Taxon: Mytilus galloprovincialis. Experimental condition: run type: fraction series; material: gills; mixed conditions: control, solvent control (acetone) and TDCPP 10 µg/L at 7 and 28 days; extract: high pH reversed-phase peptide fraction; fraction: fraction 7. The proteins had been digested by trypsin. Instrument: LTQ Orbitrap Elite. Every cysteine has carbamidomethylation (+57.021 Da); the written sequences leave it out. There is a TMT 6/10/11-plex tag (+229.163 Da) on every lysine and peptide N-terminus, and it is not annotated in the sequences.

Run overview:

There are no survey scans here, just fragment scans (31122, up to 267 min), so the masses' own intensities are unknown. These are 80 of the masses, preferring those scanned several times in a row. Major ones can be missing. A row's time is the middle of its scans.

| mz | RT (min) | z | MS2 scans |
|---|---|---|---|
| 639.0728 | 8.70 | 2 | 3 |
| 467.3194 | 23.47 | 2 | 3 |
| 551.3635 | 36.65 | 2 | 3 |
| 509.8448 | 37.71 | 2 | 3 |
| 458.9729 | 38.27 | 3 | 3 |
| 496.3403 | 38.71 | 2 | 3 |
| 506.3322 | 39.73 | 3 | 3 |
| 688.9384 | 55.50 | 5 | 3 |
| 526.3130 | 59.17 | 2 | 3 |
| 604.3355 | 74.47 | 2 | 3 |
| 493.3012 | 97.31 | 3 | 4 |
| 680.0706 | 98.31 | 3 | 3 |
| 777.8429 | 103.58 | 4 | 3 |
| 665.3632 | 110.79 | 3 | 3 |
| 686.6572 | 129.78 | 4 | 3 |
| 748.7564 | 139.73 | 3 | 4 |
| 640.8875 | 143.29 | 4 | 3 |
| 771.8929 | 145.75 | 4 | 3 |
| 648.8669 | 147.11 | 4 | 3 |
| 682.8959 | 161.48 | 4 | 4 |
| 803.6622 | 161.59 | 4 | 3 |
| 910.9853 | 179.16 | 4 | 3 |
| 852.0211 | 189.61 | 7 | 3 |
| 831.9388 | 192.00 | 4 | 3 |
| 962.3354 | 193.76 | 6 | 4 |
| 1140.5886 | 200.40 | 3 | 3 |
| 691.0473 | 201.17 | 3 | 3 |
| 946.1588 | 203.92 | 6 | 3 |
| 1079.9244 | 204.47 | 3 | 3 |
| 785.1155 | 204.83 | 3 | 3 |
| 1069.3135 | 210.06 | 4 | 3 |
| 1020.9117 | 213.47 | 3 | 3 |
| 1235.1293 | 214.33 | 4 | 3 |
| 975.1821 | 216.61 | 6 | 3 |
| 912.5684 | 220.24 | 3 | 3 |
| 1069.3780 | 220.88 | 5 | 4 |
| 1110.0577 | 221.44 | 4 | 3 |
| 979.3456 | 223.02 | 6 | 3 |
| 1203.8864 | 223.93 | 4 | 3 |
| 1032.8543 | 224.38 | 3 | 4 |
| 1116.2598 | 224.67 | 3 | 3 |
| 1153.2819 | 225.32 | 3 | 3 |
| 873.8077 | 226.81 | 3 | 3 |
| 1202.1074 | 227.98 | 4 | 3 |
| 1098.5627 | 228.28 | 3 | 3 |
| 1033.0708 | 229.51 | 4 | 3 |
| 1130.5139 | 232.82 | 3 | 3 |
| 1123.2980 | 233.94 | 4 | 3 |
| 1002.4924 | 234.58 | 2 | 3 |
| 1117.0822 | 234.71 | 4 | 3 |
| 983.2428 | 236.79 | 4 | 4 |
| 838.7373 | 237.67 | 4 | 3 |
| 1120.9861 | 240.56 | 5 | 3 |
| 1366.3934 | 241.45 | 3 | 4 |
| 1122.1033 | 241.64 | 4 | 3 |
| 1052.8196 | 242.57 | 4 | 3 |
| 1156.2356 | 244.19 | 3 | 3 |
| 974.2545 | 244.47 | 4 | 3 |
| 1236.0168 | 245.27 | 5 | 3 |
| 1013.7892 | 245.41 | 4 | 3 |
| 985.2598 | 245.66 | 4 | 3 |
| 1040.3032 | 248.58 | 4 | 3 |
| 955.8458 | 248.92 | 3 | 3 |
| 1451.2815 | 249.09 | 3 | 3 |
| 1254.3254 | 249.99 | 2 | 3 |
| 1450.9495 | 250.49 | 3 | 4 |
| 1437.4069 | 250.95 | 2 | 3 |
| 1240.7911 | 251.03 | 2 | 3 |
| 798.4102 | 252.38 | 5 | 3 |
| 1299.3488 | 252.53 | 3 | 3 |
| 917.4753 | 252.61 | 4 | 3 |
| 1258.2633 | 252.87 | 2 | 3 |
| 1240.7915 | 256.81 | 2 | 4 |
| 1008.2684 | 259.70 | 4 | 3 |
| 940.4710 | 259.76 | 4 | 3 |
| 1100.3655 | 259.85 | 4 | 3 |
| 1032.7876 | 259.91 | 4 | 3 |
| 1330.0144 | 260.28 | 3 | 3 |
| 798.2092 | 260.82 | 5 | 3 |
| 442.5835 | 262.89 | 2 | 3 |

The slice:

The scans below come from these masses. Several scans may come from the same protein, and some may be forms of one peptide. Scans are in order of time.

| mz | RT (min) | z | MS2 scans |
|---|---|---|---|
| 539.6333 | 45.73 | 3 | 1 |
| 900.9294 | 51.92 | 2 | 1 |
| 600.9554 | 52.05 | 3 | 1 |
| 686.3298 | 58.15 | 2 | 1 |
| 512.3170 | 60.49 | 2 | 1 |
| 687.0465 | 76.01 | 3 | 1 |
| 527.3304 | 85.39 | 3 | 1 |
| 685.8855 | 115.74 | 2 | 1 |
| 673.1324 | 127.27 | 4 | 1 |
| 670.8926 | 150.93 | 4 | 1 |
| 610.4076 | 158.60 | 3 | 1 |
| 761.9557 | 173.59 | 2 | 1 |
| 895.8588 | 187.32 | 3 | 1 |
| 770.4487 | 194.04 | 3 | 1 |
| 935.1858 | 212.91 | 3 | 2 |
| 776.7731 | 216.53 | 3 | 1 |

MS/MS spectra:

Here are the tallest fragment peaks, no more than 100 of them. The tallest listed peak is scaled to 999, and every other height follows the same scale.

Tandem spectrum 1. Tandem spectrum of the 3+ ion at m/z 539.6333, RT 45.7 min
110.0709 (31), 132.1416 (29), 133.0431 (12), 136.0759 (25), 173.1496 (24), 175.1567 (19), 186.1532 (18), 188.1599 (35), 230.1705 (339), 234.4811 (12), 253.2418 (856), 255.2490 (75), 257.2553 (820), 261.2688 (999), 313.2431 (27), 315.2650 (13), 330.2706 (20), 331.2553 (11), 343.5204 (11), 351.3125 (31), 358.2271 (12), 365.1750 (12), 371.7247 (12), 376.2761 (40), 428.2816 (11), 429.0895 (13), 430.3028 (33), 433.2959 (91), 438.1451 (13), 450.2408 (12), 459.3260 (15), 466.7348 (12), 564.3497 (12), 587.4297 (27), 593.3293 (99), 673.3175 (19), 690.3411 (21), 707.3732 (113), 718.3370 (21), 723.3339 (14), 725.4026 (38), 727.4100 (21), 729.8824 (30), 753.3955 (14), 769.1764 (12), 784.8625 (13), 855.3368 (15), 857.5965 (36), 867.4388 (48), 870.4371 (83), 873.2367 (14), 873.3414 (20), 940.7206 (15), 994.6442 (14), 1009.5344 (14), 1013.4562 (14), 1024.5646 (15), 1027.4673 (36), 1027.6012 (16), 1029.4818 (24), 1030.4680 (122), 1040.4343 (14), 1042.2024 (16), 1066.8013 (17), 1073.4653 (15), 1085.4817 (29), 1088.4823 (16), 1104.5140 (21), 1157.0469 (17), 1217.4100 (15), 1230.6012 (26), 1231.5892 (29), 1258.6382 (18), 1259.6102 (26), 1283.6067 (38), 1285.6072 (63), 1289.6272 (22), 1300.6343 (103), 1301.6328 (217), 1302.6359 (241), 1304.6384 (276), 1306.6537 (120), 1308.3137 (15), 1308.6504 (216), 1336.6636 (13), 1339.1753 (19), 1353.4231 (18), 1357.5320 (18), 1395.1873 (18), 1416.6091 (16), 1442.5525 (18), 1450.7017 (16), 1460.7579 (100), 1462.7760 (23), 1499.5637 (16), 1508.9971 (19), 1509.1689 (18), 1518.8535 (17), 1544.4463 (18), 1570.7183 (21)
Sequence: KCYNCGK (90%)
From: Cellular nucleic acid-binding protein (MGAL_10B003447, A0A8B6EM47)
Fragment assignments: 133.0431: imm. C(cam), 136.0759: imm. Y, 230.1705: tag ion, 376.2761: y1, 433.2959: y2, 587.4297: b1, 593.3293: y3, 690.3411: y4-NH3, 707.3732: y4, 870.4371: y5, 1024.5646: b4, 1030.4680: y6

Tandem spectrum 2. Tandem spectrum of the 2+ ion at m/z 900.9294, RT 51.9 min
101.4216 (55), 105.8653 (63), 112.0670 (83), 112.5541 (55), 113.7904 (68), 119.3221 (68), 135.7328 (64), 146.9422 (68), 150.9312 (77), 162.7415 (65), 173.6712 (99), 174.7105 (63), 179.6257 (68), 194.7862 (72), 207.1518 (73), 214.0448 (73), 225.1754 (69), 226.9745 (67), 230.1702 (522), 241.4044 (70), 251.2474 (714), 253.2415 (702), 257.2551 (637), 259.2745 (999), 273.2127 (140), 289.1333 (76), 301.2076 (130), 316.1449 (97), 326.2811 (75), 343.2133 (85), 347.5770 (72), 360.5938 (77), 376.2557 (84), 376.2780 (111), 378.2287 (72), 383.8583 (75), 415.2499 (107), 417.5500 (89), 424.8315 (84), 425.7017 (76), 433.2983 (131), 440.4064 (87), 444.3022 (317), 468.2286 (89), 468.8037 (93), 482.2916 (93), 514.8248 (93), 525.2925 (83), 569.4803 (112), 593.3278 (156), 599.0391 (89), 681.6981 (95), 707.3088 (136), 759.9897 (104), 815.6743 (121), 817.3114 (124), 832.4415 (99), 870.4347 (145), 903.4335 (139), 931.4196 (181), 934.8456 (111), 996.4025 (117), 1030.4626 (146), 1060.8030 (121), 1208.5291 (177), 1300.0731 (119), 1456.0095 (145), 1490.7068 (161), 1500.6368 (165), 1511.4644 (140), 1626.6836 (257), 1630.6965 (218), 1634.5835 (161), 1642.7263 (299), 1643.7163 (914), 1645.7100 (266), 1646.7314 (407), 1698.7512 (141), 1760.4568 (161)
Sequence: AGGGGGGGACYNCGK (90%)
From: a variant or close relative of Cellular nucleic acid-binding protein (MGAL_10B003447, A0A8B6EM47)
Fragment assignments: 230.1702: tag ion, 273.2127: a1, 301.2076: b1, 376.2780: y1, 415.2499: b3, 433.2983: y2, 593.3278: y3, 870.4347: y5, 903.4335: a10, 931.4196: b10, 1030.4626: y6, 1208.5291: b12, 1500.6368: y14

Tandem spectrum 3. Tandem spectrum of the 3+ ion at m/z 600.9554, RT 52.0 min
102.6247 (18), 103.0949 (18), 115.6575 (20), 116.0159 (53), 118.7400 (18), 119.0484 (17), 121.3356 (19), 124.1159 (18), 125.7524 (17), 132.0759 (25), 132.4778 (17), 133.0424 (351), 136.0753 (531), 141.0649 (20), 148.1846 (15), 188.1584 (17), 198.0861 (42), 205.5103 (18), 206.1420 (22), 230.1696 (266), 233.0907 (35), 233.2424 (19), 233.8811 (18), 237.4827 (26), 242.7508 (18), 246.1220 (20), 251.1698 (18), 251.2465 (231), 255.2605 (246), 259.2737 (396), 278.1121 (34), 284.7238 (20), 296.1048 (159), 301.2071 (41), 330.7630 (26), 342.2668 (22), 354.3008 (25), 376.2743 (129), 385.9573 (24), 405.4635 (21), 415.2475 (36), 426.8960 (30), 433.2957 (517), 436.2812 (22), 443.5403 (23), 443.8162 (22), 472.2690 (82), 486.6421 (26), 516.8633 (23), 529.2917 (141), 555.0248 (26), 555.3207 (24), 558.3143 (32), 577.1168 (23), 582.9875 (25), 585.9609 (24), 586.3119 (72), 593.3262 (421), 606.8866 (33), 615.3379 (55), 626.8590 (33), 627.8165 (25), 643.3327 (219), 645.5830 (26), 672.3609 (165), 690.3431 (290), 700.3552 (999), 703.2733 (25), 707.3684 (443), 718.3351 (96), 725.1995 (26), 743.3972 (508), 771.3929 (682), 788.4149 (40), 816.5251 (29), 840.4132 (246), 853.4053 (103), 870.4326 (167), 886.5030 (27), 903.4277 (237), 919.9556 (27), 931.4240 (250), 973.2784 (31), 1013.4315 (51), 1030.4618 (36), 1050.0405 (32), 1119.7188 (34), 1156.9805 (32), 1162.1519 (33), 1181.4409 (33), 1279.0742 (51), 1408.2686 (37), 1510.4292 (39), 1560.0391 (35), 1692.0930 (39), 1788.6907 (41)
The same neutral mass as scan 2, at another charge and at about the same time. The peaks in common include that scan's b1, b3, b10, y1, y2, y3, y5 and y6.
Sequence: AGGGGGGGACYNCGK (99%)
From: a variant or close relative of Cellular nucleic acid-binding protein (MGAL_10B003447, A0A8B6EM47)
Fragment assignments: 133.0424: imm. C(cam), 136.0753: imm. Y, 230.1696: tag ion, 278.1121: internal YN, 301.2071: b1, 376.2743: y1, 415.2475: b3, 433.2957: y2, 472.2690: b4, 529.2917: b5, 558.3143: a6, 586.3119: b6, 593.3262: y3, 615.3379: a7, 643.3327: b7, 672.3609: a8, 690.3431: y4-NH3, 700.3552: b8, 707.3684: y4, 743.3972: a9, 771.3929: b9, 853.4053: y5-NH3, 870.4326: y5, 903.4277: a10, 931.4240: b10, 1013.4315: y6-NH3, 1030.4618: y6

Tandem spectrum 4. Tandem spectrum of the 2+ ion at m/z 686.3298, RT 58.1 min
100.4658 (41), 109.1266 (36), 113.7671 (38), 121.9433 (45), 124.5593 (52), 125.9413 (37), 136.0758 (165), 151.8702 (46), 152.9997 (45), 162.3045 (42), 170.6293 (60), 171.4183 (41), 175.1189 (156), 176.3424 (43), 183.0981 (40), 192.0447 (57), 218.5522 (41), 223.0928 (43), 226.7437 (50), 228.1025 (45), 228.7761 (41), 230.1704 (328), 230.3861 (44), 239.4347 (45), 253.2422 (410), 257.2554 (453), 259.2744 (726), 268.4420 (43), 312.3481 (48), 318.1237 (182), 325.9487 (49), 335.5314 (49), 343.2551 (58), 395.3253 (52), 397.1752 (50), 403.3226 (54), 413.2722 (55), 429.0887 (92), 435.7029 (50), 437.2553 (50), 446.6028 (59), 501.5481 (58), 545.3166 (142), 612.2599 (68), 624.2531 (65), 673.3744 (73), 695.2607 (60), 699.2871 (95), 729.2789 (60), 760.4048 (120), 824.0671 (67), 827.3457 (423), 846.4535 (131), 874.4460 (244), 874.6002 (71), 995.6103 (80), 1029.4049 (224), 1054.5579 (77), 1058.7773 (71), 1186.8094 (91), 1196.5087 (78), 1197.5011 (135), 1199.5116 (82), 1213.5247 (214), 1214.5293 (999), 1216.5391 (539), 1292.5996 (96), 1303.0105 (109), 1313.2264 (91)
Sequence: LSDQSNYCR (99%)
From: a variant or close relative of Uncharacterized protein (MGAL_10B020862, A0A8B6ERS9)
Fragment assignments: 136.0758: imm. Y, 175.1189: y1, 230.1704: tag ion, 318.1237: y2-NH3, 343.2551: b1, 545.3166: b3, 612.2599: y4, 673.3744: b4, 699.2871: y5, 760.4048: b5, 827.3457: y6, 846.4535: a6, 874.4460: b6, 1029.4049: y8

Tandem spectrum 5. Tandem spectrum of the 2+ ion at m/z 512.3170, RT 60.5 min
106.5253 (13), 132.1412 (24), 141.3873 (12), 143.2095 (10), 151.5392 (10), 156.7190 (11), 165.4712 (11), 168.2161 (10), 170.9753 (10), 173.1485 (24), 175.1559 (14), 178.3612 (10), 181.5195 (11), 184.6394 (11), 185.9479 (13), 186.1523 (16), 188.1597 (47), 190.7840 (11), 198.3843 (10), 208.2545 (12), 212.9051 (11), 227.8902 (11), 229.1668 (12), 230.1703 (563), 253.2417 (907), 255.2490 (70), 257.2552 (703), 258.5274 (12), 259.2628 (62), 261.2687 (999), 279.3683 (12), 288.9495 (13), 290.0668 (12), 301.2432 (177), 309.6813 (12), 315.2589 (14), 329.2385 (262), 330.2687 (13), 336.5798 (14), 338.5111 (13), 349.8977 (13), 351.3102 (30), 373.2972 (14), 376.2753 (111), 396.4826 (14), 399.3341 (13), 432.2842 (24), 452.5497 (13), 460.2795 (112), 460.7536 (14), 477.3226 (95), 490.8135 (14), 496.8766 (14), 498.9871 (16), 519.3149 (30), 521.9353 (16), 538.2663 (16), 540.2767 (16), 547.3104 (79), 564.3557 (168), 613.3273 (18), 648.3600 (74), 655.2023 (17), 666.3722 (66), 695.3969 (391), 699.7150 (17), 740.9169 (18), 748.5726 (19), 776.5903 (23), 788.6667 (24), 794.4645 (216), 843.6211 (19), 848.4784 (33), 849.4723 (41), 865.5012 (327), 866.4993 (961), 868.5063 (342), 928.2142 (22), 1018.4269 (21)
Sequence: none found

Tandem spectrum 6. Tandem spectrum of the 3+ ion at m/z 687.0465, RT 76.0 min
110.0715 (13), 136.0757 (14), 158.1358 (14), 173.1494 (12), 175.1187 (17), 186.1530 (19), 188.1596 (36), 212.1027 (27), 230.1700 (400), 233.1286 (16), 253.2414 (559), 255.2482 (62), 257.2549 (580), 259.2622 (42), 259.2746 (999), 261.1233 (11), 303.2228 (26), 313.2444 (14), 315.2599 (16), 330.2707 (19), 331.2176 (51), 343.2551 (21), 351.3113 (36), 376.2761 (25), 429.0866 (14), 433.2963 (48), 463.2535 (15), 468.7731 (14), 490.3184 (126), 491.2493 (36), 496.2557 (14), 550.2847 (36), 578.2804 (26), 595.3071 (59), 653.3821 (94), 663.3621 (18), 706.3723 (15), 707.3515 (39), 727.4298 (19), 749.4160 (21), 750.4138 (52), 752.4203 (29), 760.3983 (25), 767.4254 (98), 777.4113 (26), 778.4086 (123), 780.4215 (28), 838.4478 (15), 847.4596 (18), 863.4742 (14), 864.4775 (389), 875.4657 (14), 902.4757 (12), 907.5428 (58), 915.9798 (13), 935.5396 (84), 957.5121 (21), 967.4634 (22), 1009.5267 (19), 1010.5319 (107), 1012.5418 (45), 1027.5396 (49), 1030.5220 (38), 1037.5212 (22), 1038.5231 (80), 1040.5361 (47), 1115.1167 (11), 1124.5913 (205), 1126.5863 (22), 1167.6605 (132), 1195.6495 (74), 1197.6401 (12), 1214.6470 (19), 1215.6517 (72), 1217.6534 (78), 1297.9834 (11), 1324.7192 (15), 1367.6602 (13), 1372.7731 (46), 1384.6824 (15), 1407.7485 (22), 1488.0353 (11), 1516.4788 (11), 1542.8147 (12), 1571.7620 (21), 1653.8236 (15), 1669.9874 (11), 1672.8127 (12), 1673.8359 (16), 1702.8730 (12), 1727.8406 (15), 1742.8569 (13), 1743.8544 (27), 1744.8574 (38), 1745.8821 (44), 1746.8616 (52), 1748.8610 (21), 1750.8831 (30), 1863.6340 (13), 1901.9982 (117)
Sequence: TCSKPYPNYGGK (99%)
From: Uncharacterized protein (MGAL_10B020862, A0A8B6ERS9)
Fragment assignments: 136.0757: imm. Y, 230.1700: tag ion, 303.2228: a1, 331.2176: b1, 376.2761: y1, 433.2963: y2, 463.2535: a2, 490.3184: y3, 491.2493: b2, 550.2847: a3, 578.2804: b3, 653.3821: y4, 767.4254: y5, 864.4775: y6, 907.5428: a4, 935.5396: b4, 1027.5396: y7, 1124.5913: y8, 1167.6605: a6, 1195.6495: b6

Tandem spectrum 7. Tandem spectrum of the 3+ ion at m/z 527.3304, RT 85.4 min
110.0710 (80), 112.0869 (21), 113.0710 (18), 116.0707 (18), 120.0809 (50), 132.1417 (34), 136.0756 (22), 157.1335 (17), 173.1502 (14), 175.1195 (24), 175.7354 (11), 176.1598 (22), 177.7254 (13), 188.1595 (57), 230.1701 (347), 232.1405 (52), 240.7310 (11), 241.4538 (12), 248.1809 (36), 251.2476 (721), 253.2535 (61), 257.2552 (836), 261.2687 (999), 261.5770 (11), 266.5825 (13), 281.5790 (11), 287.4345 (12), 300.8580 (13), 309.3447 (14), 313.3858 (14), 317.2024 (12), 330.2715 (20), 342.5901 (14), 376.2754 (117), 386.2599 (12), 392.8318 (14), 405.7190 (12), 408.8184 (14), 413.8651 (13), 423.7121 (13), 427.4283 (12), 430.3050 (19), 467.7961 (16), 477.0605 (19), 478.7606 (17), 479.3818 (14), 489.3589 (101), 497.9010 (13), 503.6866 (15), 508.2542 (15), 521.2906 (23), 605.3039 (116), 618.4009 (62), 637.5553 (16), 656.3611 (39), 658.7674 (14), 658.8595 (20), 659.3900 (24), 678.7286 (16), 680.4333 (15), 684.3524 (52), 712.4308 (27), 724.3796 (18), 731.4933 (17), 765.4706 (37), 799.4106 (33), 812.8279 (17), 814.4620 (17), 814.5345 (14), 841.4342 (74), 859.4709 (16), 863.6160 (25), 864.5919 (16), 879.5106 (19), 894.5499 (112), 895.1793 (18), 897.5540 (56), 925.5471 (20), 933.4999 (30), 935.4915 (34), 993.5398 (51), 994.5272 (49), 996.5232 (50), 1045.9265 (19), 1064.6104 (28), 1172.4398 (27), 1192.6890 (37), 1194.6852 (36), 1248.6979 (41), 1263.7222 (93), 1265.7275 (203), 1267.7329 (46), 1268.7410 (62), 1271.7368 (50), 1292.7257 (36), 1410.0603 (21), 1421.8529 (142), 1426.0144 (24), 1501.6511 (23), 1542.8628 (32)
Sequence: KNNFELK (90%)
From: adenylate kinase (MGAL_10B065799, A0A8B6BEU5)
Fragment assignments: 120.0809: imm. F, 230.1701: tag ion, 376.2754: y1, 489.3589: y2, 618.4009: y3, 765.4706: y4, 879.5106: y5

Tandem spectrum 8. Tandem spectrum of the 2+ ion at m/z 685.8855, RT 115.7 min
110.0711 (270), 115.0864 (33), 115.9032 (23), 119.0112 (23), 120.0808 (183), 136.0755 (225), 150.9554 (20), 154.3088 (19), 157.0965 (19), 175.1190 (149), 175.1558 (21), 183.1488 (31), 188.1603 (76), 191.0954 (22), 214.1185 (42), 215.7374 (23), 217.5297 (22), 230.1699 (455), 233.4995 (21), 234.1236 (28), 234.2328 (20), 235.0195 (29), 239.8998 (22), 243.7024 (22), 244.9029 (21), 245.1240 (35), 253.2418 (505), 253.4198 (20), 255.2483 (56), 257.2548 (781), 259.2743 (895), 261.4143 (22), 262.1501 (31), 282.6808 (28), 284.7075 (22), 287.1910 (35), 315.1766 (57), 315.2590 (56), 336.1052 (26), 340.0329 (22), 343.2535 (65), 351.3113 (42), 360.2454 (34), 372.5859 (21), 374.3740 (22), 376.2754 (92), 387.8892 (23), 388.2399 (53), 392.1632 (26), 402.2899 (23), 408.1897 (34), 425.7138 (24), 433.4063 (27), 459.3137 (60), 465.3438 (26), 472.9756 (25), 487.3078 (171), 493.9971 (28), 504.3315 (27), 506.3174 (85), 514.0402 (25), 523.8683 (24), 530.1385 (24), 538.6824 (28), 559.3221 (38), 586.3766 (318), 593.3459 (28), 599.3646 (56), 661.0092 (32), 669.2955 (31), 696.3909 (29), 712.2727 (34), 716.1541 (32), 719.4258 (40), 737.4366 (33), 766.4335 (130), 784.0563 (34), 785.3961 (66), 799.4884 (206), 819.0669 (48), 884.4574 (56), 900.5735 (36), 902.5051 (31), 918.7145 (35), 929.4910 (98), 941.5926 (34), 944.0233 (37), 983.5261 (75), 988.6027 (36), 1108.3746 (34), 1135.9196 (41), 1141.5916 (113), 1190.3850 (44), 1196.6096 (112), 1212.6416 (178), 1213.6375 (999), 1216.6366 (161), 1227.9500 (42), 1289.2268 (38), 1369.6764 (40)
Sequence: GTVVVNFYSR (99%)
From: Acyl-CoA synthetase short-chain family member 3, mitochondrial (MGAL_10B001514, A0A8B6E318)
Fragment assignments: 120.0808: imm. F, 136.0755: imm. Y, 175.1190: y1, 230.1699: tag ion, 245.1240: y2-NH3, 262.1501: y2, 287.1910: b1, 360.2454: a2, 388.2399: b2, 408.1897: y3-NH3, 459.3137: a3, 487.3078: b3, 586.3766: b4, 669.2955: y5-NH3, 785.3961: y6, 799.4884: b6, 884.4574: y7, 983.5261: y8

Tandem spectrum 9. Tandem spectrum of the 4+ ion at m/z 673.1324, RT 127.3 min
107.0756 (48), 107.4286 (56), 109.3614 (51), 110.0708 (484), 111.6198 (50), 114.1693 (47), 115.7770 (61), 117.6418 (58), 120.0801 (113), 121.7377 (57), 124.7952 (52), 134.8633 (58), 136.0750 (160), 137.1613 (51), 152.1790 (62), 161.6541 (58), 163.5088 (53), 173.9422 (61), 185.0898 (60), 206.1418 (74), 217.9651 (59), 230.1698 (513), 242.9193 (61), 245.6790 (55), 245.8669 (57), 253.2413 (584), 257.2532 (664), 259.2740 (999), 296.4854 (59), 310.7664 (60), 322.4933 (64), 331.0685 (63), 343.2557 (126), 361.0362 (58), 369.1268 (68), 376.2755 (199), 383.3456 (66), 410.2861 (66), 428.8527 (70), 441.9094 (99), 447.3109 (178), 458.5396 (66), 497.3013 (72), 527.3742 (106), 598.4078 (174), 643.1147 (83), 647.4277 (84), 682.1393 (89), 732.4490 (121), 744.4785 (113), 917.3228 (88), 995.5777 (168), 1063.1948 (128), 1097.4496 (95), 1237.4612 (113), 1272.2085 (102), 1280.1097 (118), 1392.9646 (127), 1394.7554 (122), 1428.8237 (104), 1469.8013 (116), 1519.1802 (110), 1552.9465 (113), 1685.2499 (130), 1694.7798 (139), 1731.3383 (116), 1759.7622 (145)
Sequence: LIAAPYHITHAGDQIDPSIAK (90%)
From: AAA+ ATPase domain-containing protein (MGAL_10B046952, A0A8B6BS76)
Fragment assignments: 110.0708: imm. H, 136.0750: imm. Y, 230.1698: tag ion, 343.2557: b1, 376.2755: y1, 447.3109: y2, 527.3742: b3, 598.4078: b4, 647.4277: y4, 744.4785: y5, 995.5777: b7

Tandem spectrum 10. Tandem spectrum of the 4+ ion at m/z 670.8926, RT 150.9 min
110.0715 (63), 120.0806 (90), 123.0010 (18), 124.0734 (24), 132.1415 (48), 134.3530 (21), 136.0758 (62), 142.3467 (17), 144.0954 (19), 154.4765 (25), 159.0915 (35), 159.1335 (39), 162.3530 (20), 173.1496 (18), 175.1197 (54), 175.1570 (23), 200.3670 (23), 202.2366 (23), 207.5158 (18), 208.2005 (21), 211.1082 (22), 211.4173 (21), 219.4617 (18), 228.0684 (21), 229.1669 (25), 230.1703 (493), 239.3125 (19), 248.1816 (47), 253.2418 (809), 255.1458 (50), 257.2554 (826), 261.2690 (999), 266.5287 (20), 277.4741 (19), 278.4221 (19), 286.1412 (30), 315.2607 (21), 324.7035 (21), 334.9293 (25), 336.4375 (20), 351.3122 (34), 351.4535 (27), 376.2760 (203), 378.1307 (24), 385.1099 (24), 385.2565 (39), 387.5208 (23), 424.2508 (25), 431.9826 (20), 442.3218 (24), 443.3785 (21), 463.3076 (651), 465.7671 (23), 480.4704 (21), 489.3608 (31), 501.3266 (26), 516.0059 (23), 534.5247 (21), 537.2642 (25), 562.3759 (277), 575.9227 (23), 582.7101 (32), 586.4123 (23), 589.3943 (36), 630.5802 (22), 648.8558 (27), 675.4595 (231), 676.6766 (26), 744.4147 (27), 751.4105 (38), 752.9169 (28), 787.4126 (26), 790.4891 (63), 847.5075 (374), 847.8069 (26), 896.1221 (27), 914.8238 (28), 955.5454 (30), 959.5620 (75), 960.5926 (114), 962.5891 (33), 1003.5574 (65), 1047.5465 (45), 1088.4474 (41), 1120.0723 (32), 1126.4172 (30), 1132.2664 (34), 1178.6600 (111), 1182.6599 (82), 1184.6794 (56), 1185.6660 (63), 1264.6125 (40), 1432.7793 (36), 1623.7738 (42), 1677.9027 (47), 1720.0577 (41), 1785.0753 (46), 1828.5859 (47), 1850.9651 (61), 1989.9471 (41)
Sequence: GKAEDKWSMIGDLVSK (99%)
From: adenylate kinase (MGAL_10B065799, A0A8B6BEU5)
Fragment assignments: 159.0915: imm. W, 230.1703: tag ion, 286.1412: internal IGD, 376.2760: y1, 463.3076: y2, 562.3759: y3, 675.4595: y4, 790.4891: y5, 847.5075: y6, 959.5620: b5, 960.5926: y7, 1003.5574: b12^2, 1178.6600: y9

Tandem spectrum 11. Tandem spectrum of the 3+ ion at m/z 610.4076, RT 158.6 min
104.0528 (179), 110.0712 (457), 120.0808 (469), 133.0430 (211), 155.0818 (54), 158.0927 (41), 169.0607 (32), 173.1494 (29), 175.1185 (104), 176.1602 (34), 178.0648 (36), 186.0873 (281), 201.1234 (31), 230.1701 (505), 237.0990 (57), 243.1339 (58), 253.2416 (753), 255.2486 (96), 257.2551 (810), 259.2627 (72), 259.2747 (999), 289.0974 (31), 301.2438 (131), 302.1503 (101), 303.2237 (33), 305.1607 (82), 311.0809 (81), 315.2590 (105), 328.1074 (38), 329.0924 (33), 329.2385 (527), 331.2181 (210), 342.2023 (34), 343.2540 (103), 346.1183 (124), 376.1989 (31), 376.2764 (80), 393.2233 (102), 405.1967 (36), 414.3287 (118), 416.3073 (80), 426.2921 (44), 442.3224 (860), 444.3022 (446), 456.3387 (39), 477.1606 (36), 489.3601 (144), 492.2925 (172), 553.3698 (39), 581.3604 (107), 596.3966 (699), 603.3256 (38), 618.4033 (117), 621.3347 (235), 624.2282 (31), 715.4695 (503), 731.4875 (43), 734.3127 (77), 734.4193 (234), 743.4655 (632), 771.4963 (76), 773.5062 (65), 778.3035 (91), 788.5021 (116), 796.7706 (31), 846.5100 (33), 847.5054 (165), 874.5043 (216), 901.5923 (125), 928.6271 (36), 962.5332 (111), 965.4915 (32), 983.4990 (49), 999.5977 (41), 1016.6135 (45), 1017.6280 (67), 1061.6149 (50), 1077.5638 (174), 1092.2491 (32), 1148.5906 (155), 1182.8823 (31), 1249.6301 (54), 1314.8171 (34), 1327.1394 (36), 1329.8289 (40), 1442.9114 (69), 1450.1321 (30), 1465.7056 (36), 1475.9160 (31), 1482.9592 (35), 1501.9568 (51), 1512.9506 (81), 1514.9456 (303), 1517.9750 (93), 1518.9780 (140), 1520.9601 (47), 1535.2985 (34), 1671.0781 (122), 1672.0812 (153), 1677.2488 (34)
Sequence: IIKDLGLELK (90%)
From: Persulfide dioxygenase ETHE1, mitochondrial (MGAL_10B028563, A0A8B6D2Y8)
Fragment assignments: 230.1701: tag ion, 315.2590: a1, 343.2540: b1, 376.2764: y1, 456.3387: b2, 489.3601: y2, 618.4033: y3, 731.4875: y4, 788.5021: y5, 901.5923: y6, 928.6271: b4, 999.5977: y7-NH3, 1016.6135: y7

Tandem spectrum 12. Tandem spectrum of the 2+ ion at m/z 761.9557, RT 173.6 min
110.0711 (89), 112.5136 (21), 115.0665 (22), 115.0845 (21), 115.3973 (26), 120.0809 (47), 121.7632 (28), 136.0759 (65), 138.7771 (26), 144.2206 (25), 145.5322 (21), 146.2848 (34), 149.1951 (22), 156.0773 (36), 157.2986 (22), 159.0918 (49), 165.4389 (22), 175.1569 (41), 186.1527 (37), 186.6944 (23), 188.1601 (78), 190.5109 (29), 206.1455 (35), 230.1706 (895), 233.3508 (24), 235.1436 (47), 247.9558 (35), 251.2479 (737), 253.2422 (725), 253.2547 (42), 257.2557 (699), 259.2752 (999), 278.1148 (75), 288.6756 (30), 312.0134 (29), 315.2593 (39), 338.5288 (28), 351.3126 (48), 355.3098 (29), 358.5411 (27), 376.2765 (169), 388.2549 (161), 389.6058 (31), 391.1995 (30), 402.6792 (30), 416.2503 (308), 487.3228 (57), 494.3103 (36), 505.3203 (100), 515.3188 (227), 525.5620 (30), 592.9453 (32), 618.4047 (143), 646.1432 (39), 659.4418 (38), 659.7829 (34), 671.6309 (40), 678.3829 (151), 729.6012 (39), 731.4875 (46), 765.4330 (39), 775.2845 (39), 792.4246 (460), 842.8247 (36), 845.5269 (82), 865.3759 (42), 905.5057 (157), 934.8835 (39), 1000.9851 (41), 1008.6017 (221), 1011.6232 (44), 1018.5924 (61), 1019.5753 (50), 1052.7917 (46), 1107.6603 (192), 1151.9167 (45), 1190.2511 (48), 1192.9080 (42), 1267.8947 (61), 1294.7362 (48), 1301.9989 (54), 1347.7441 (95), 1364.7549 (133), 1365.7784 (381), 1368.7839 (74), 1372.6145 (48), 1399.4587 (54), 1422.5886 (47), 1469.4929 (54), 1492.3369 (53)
Sequence: WVYNILEK (99%)
From: m7GpppX diphosphatase (MGAL_10B072786, A0A8B6EXJ9)
Fragment assignments: 136.0759: imm. Y, 159.0918: imm. W, 230.1706: tag ion, 376.2765: y1, 388.2549: a1, 391.1995: internal YNI, 416.2503: b1, 487.3228: a2, 505.3203: y2, 515.3188: b2, 618.4047: y3, 678.3829: b3, 731.4875: y4, 792.4246: b4, 845.5269: y5, 905.5057: b5, 1008.6017: y6, 1018.5924: b6, 1107.6603: y7

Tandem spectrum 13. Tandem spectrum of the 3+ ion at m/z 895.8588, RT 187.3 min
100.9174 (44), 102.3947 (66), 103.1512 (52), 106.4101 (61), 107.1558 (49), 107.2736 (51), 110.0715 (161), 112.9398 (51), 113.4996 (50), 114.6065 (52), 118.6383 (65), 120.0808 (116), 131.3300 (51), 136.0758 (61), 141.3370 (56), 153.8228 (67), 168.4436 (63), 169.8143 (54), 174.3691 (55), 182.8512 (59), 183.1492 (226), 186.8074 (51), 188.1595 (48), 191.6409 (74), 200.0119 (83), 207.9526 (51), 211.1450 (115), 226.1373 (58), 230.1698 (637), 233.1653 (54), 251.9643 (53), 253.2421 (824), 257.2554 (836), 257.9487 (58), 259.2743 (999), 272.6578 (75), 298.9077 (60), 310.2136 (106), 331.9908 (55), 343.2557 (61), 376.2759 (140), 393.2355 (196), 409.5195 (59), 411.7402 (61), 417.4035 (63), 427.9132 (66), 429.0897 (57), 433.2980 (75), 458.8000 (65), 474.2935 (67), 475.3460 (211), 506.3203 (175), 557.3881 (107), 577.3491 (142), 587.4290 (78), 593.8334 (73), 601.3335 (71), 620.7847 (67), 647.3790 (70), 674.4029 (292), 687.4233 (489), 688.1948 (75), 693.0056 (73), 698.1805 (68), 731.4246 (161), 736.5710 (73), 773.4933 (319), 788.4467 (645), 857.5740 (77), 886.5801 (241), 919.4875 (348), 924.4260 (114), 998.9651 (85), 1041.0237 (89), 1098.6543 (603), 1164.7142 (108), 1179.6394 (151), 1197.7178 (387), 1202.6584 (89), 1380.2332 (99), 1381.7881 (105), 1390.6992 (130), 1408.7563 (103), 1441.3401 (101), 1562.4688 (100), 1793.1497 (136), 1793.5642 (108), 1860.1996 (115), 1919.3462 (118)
Sequence: KADIPDVPIVFIMGGPGSGK (99%)
From: adenylate kinase (MGAL_10B065799, A0A8B6BEU5)
Fragment assignments: 120.0808: imm. F, 230.1698: tag ion, 310.2136: internal VPI, 376.2759: y1, 433.2980: y2, 577.3491: y4, 587.4290: b1, 674.4029: y5, 731.4246: y6, 773.4933: b3, 788.4467: y7, 886.5801: b4, 919.4875: y8, 1098.6543: b6, 1179.6394: y10, 1197.7178: b7

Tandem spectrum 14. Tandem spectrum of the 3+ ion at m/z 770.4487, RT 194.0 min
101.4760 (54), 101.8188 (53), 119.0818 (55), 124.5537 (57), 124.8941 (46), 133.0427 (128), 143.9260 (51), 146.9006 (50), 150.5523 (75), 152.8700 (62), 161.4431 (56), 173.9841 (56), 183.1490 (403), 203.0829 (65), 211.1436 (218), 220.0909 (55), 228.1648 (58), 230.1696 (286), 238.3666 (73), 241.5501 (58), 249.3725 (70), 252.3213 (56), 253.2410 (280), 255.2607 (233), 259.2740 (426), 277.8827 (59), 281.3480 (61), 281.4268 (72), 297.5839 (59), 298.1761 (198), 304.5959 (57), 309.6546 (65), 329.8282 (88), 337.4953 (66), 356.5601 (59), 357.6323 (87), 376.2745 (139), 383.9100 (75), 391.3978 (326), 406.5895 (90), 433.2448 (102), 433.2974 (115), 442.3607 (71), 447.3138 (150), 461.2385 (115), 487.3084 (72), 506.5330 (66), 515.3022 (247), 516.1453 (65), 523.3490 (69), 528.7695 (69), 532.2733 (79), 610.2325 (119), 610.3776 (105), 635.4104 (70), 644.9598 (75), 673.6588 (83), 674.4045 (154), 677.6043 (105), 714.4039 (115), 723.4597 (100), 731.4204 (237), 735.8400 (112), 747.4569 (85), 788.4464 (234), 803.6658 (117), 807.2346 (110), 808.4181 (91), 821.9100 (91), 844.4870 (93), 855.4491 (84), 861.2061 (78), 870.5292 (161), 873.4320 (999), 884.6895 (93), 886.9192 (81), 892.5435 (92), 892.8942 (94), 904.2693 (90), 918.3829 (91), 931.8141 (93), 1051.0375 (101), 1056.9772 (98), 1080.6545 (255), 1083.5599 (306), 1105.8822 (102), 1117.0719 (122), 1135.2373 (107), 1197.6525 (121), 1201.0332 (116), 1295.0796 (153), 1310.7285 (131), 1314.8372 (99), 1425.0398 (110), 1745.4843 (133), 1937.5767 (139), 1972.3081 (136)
Sequence: DGLPTCPIILIVGGPGSGK (90%)
From: adenylate kinase (MGAL_10B065799, A0A8B6BEU5)
Fragment assignments: 133.0427: imm. C(cam), 230.1696: tag ion, 376.2745: y1, 433.2974: y2, 487.3084: a3, 515.3022: b3, 674.4045: y5, 714.4039: y6-NH3, 731.4204: y6, 788.4464: y7, 873.4320: b6, 1083.5599: b8

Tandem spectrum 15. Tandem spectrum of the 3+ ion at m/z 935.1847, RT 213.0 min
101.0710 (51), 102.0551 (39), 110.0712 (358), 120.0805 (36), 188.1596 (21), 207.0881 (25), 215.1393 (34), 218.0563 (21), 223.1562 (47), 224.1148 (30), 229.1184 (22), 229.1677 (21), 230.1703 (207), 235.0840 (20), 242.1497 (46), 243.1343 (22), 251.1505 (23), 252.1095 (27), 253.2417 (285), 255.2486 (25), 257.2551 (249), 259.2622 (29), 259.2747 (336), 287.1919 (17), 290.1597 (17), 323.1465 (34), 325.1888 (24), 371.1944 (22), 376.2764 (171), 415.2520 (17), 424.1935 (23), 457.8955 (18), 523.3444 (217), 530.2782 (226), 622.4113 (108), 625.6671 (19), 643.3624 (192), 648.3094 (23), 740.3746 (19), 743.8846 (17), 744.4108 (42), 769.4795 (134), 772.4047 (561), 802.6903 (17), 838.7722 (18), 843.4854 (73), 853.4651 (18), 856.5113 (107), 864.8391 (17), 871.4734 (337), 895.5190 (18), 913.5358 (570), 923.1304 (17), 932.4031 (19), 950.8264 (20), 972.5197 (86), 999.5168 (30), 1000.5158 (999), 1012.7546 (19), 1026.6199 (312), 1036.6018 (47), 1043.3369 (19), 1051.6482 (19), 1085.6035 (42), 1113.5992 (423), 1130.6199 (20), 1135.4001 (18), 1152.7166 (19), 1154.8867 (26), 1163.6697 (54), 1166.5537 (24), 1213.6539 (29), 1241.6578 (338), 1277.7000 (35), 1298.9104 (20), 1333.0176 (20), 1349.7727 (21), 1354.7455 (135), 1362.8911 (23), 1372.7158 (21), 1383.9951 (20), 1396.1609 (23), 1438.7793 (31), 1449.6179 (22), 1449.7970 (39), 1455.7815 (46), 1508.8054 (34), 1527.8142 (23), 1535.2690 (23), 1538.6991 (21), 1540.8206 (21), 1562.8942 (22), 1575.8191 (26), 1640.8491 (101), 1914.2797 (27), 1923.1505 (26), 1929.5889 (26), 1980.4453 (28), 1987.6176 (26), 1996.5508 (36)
Sequence: GQDIEVEIQLTANHLGSFVFK (99%)
From: Chitin-binding type-4 domain-containing protein (AM593_03898, A0A3R5SNF3)
Fragment assignments: 101.0710: imm. Q, 102.0551: imm. E, 110.0712: imm. H, 120.0805: imm. F, 215.1393: internal LT, 223.1562: internal HL-CO, 224.1148: internal NH-CO, 229.1184: internal DI, 230.1703: tag ion, 242.1497: internal IQ, 243.1343: internal IE, 251.1505: internal HL, 252.1095: internal NH, 287.1919: b1, 323.1465: internal ANH, 371.1944: internal EIQ, 376.2764: y1, 415.2520: b2, 424.1935: internal TANH, 523.3444: y2, 530.2782: b3, 622.4113: y3, 643.3624: b4, 744.4108: a5, 769.4795: y4, 772.4047: b5, 853.4651: b6-H2O, 856.5113: y5, 871.4734: b6, 895.5190: y6-H2O, 913.5358: y6, 972.5197: a7, 1000.5158: b7, 1026.6199: y7, 1085.6035: a8, 1113.5992: b8, 1163.6697: y8, 1241.6578: b9, 1354.7455: b10, 1449.7970: y11, 1455.7815: b11, 1508.8054: b12-H2O, 1562.8942: y12

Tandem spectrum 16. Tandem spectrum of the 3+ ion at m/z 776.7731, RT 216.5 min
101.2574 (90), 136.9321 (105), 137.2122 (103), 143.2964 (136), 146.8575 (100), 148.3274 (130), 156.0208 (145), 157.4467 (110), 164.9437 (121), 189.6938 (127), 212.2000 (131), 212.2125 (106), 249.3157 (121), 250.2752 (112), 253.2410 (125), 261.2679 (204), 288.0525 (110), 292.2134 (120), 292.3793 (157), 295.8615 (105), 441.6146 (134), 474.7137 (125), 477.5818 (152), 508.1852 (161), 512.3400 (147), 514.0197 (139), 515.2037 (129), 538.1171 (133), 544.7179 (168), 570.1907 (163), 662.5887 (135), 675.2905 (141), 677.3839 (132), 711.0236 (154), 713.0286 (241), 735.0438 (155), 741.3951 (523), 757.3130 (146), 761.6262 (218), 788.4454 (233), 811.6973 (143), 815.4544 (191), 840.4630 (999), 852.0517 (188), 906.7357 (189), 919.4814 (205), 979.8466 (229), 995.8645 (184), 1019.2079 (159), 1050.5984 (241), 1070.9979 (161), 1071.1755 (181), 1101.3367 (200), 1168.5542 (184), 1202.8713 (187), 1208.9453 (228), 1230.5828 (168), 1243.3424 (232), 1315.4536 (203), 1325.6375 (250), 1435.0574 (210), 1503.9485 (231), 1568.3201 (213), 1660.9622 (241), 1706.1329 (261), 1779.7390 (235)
Against scan 13, the neutral mass is about 357.26 Da lighter. The peaks in common include scan 13's y7 and y8. Moved by the same mass: scan 13's b6 to 741.3951 (b5 here), b7 to 840.4630 (b6 here).
Sequence: ADIPDVPIVFIMGGPGSGK (90%)
From: adenylate kinase (MGAL_10B065799, A0A8B6BEU5)
Fragment assignments: 741.3951: b5, 788.4454: y7, 840.4630: b6, 919.4814: y8, 1050.5984: b8

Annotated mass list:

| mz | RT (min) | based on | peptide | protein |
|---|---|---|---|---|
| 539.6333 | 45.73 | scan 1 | KCYNCGK | Cellular nucleic acid-binding protein (A0A8B6EM47) |
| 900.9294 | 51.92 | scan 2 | AGGGGGGGACYNCGK | a variant or close relative of Cellular nucleic acid-binding protein (A0A8B6EM47) |
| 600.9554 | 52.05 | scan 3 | AGGGGGGGACYNCGK | a variant or close relative of Cellular nucleic acid-binding protein (A0A8B6EM47) |
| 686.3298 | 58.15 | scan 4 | LSDQSNYCR | a variant or close relative of Uncharacterized protein (A0A8B6ERS9) |
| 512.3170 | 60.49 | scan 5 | unlabelled | - |
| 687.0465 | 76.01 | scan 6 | TCSKPYPNYGGK | Uncharacterized protein (A0A8B6ERS9) |
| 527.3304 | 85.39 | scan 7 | KNNFELK | adenylate kinase (A0A8B6BEU5) |
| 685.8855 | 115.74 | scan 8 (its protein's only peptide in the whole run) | GTVVVNFYSR | Acyl-CoA synthetase short-chain family member 3, mitochondrial (A0A8B6E318) (rests on one peptide) |
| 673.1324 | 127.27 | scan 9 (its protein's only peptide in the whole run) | LIAAPYHITHAGDQIDPSIAK | AAA+ ATPase domain-containing protein (A0A8B6BS76) (rests on one peptide) |
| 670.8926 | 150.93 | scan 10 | GKAEDKWSMIGDLVSK | adenylate kinase (A0A8B6BEU5) |
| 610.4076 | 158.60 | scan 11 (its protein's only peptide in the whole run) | IIKDLGLELK | Persulfide dioxygenase ETHE1, mitochondrial (A0A8B6D2Y8) (rests on one peptide) |
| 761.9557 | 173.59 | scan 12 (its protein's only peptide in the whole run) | WVYNILEK | m7GpppX diphosphatase (A0A8B6EXJ9) (rests on one peptide) |
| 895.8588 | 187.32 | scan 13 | KADIPDVPIVFIMGGPGSGK | adenylate kinase (A0A8B6BEU5) |
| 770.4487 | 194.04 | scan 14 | DGLPTCPIILIVGGPGSGK | adenylate kinase (A0A8B6BEU5) |
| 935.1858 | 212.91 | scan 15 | GQDIEVEIQLTANHLGSFVFK | Chitin-binding type-4 domain-containing protein (A0A3R5SNF3) |
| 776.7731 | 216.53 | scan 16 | ADIPDVPIVFIMGGPGSGK | adenylate kinase (A0A8B6BEU5) |

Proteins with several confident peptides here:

- Scans 1, 2 and 3: 2 peptides of Cellular nucleic acid-binding protein (MGAL_10B003447, A0A8B6EM47) or of its close relatives.
- Scans 4 and 6: 2 peptides of Uncharacterized protein (MGAL_10B020862, A0A8B6ERS9) or of its close relatives.
- Scans 7, 10, 13, 14 and 16: 5 peptides of adenylate kinase (MGAL_10B065799, A0A8B6BEU5). These scans cover residues 181-200, 231-246, 377-383 and 442-460 of its 1080 residues.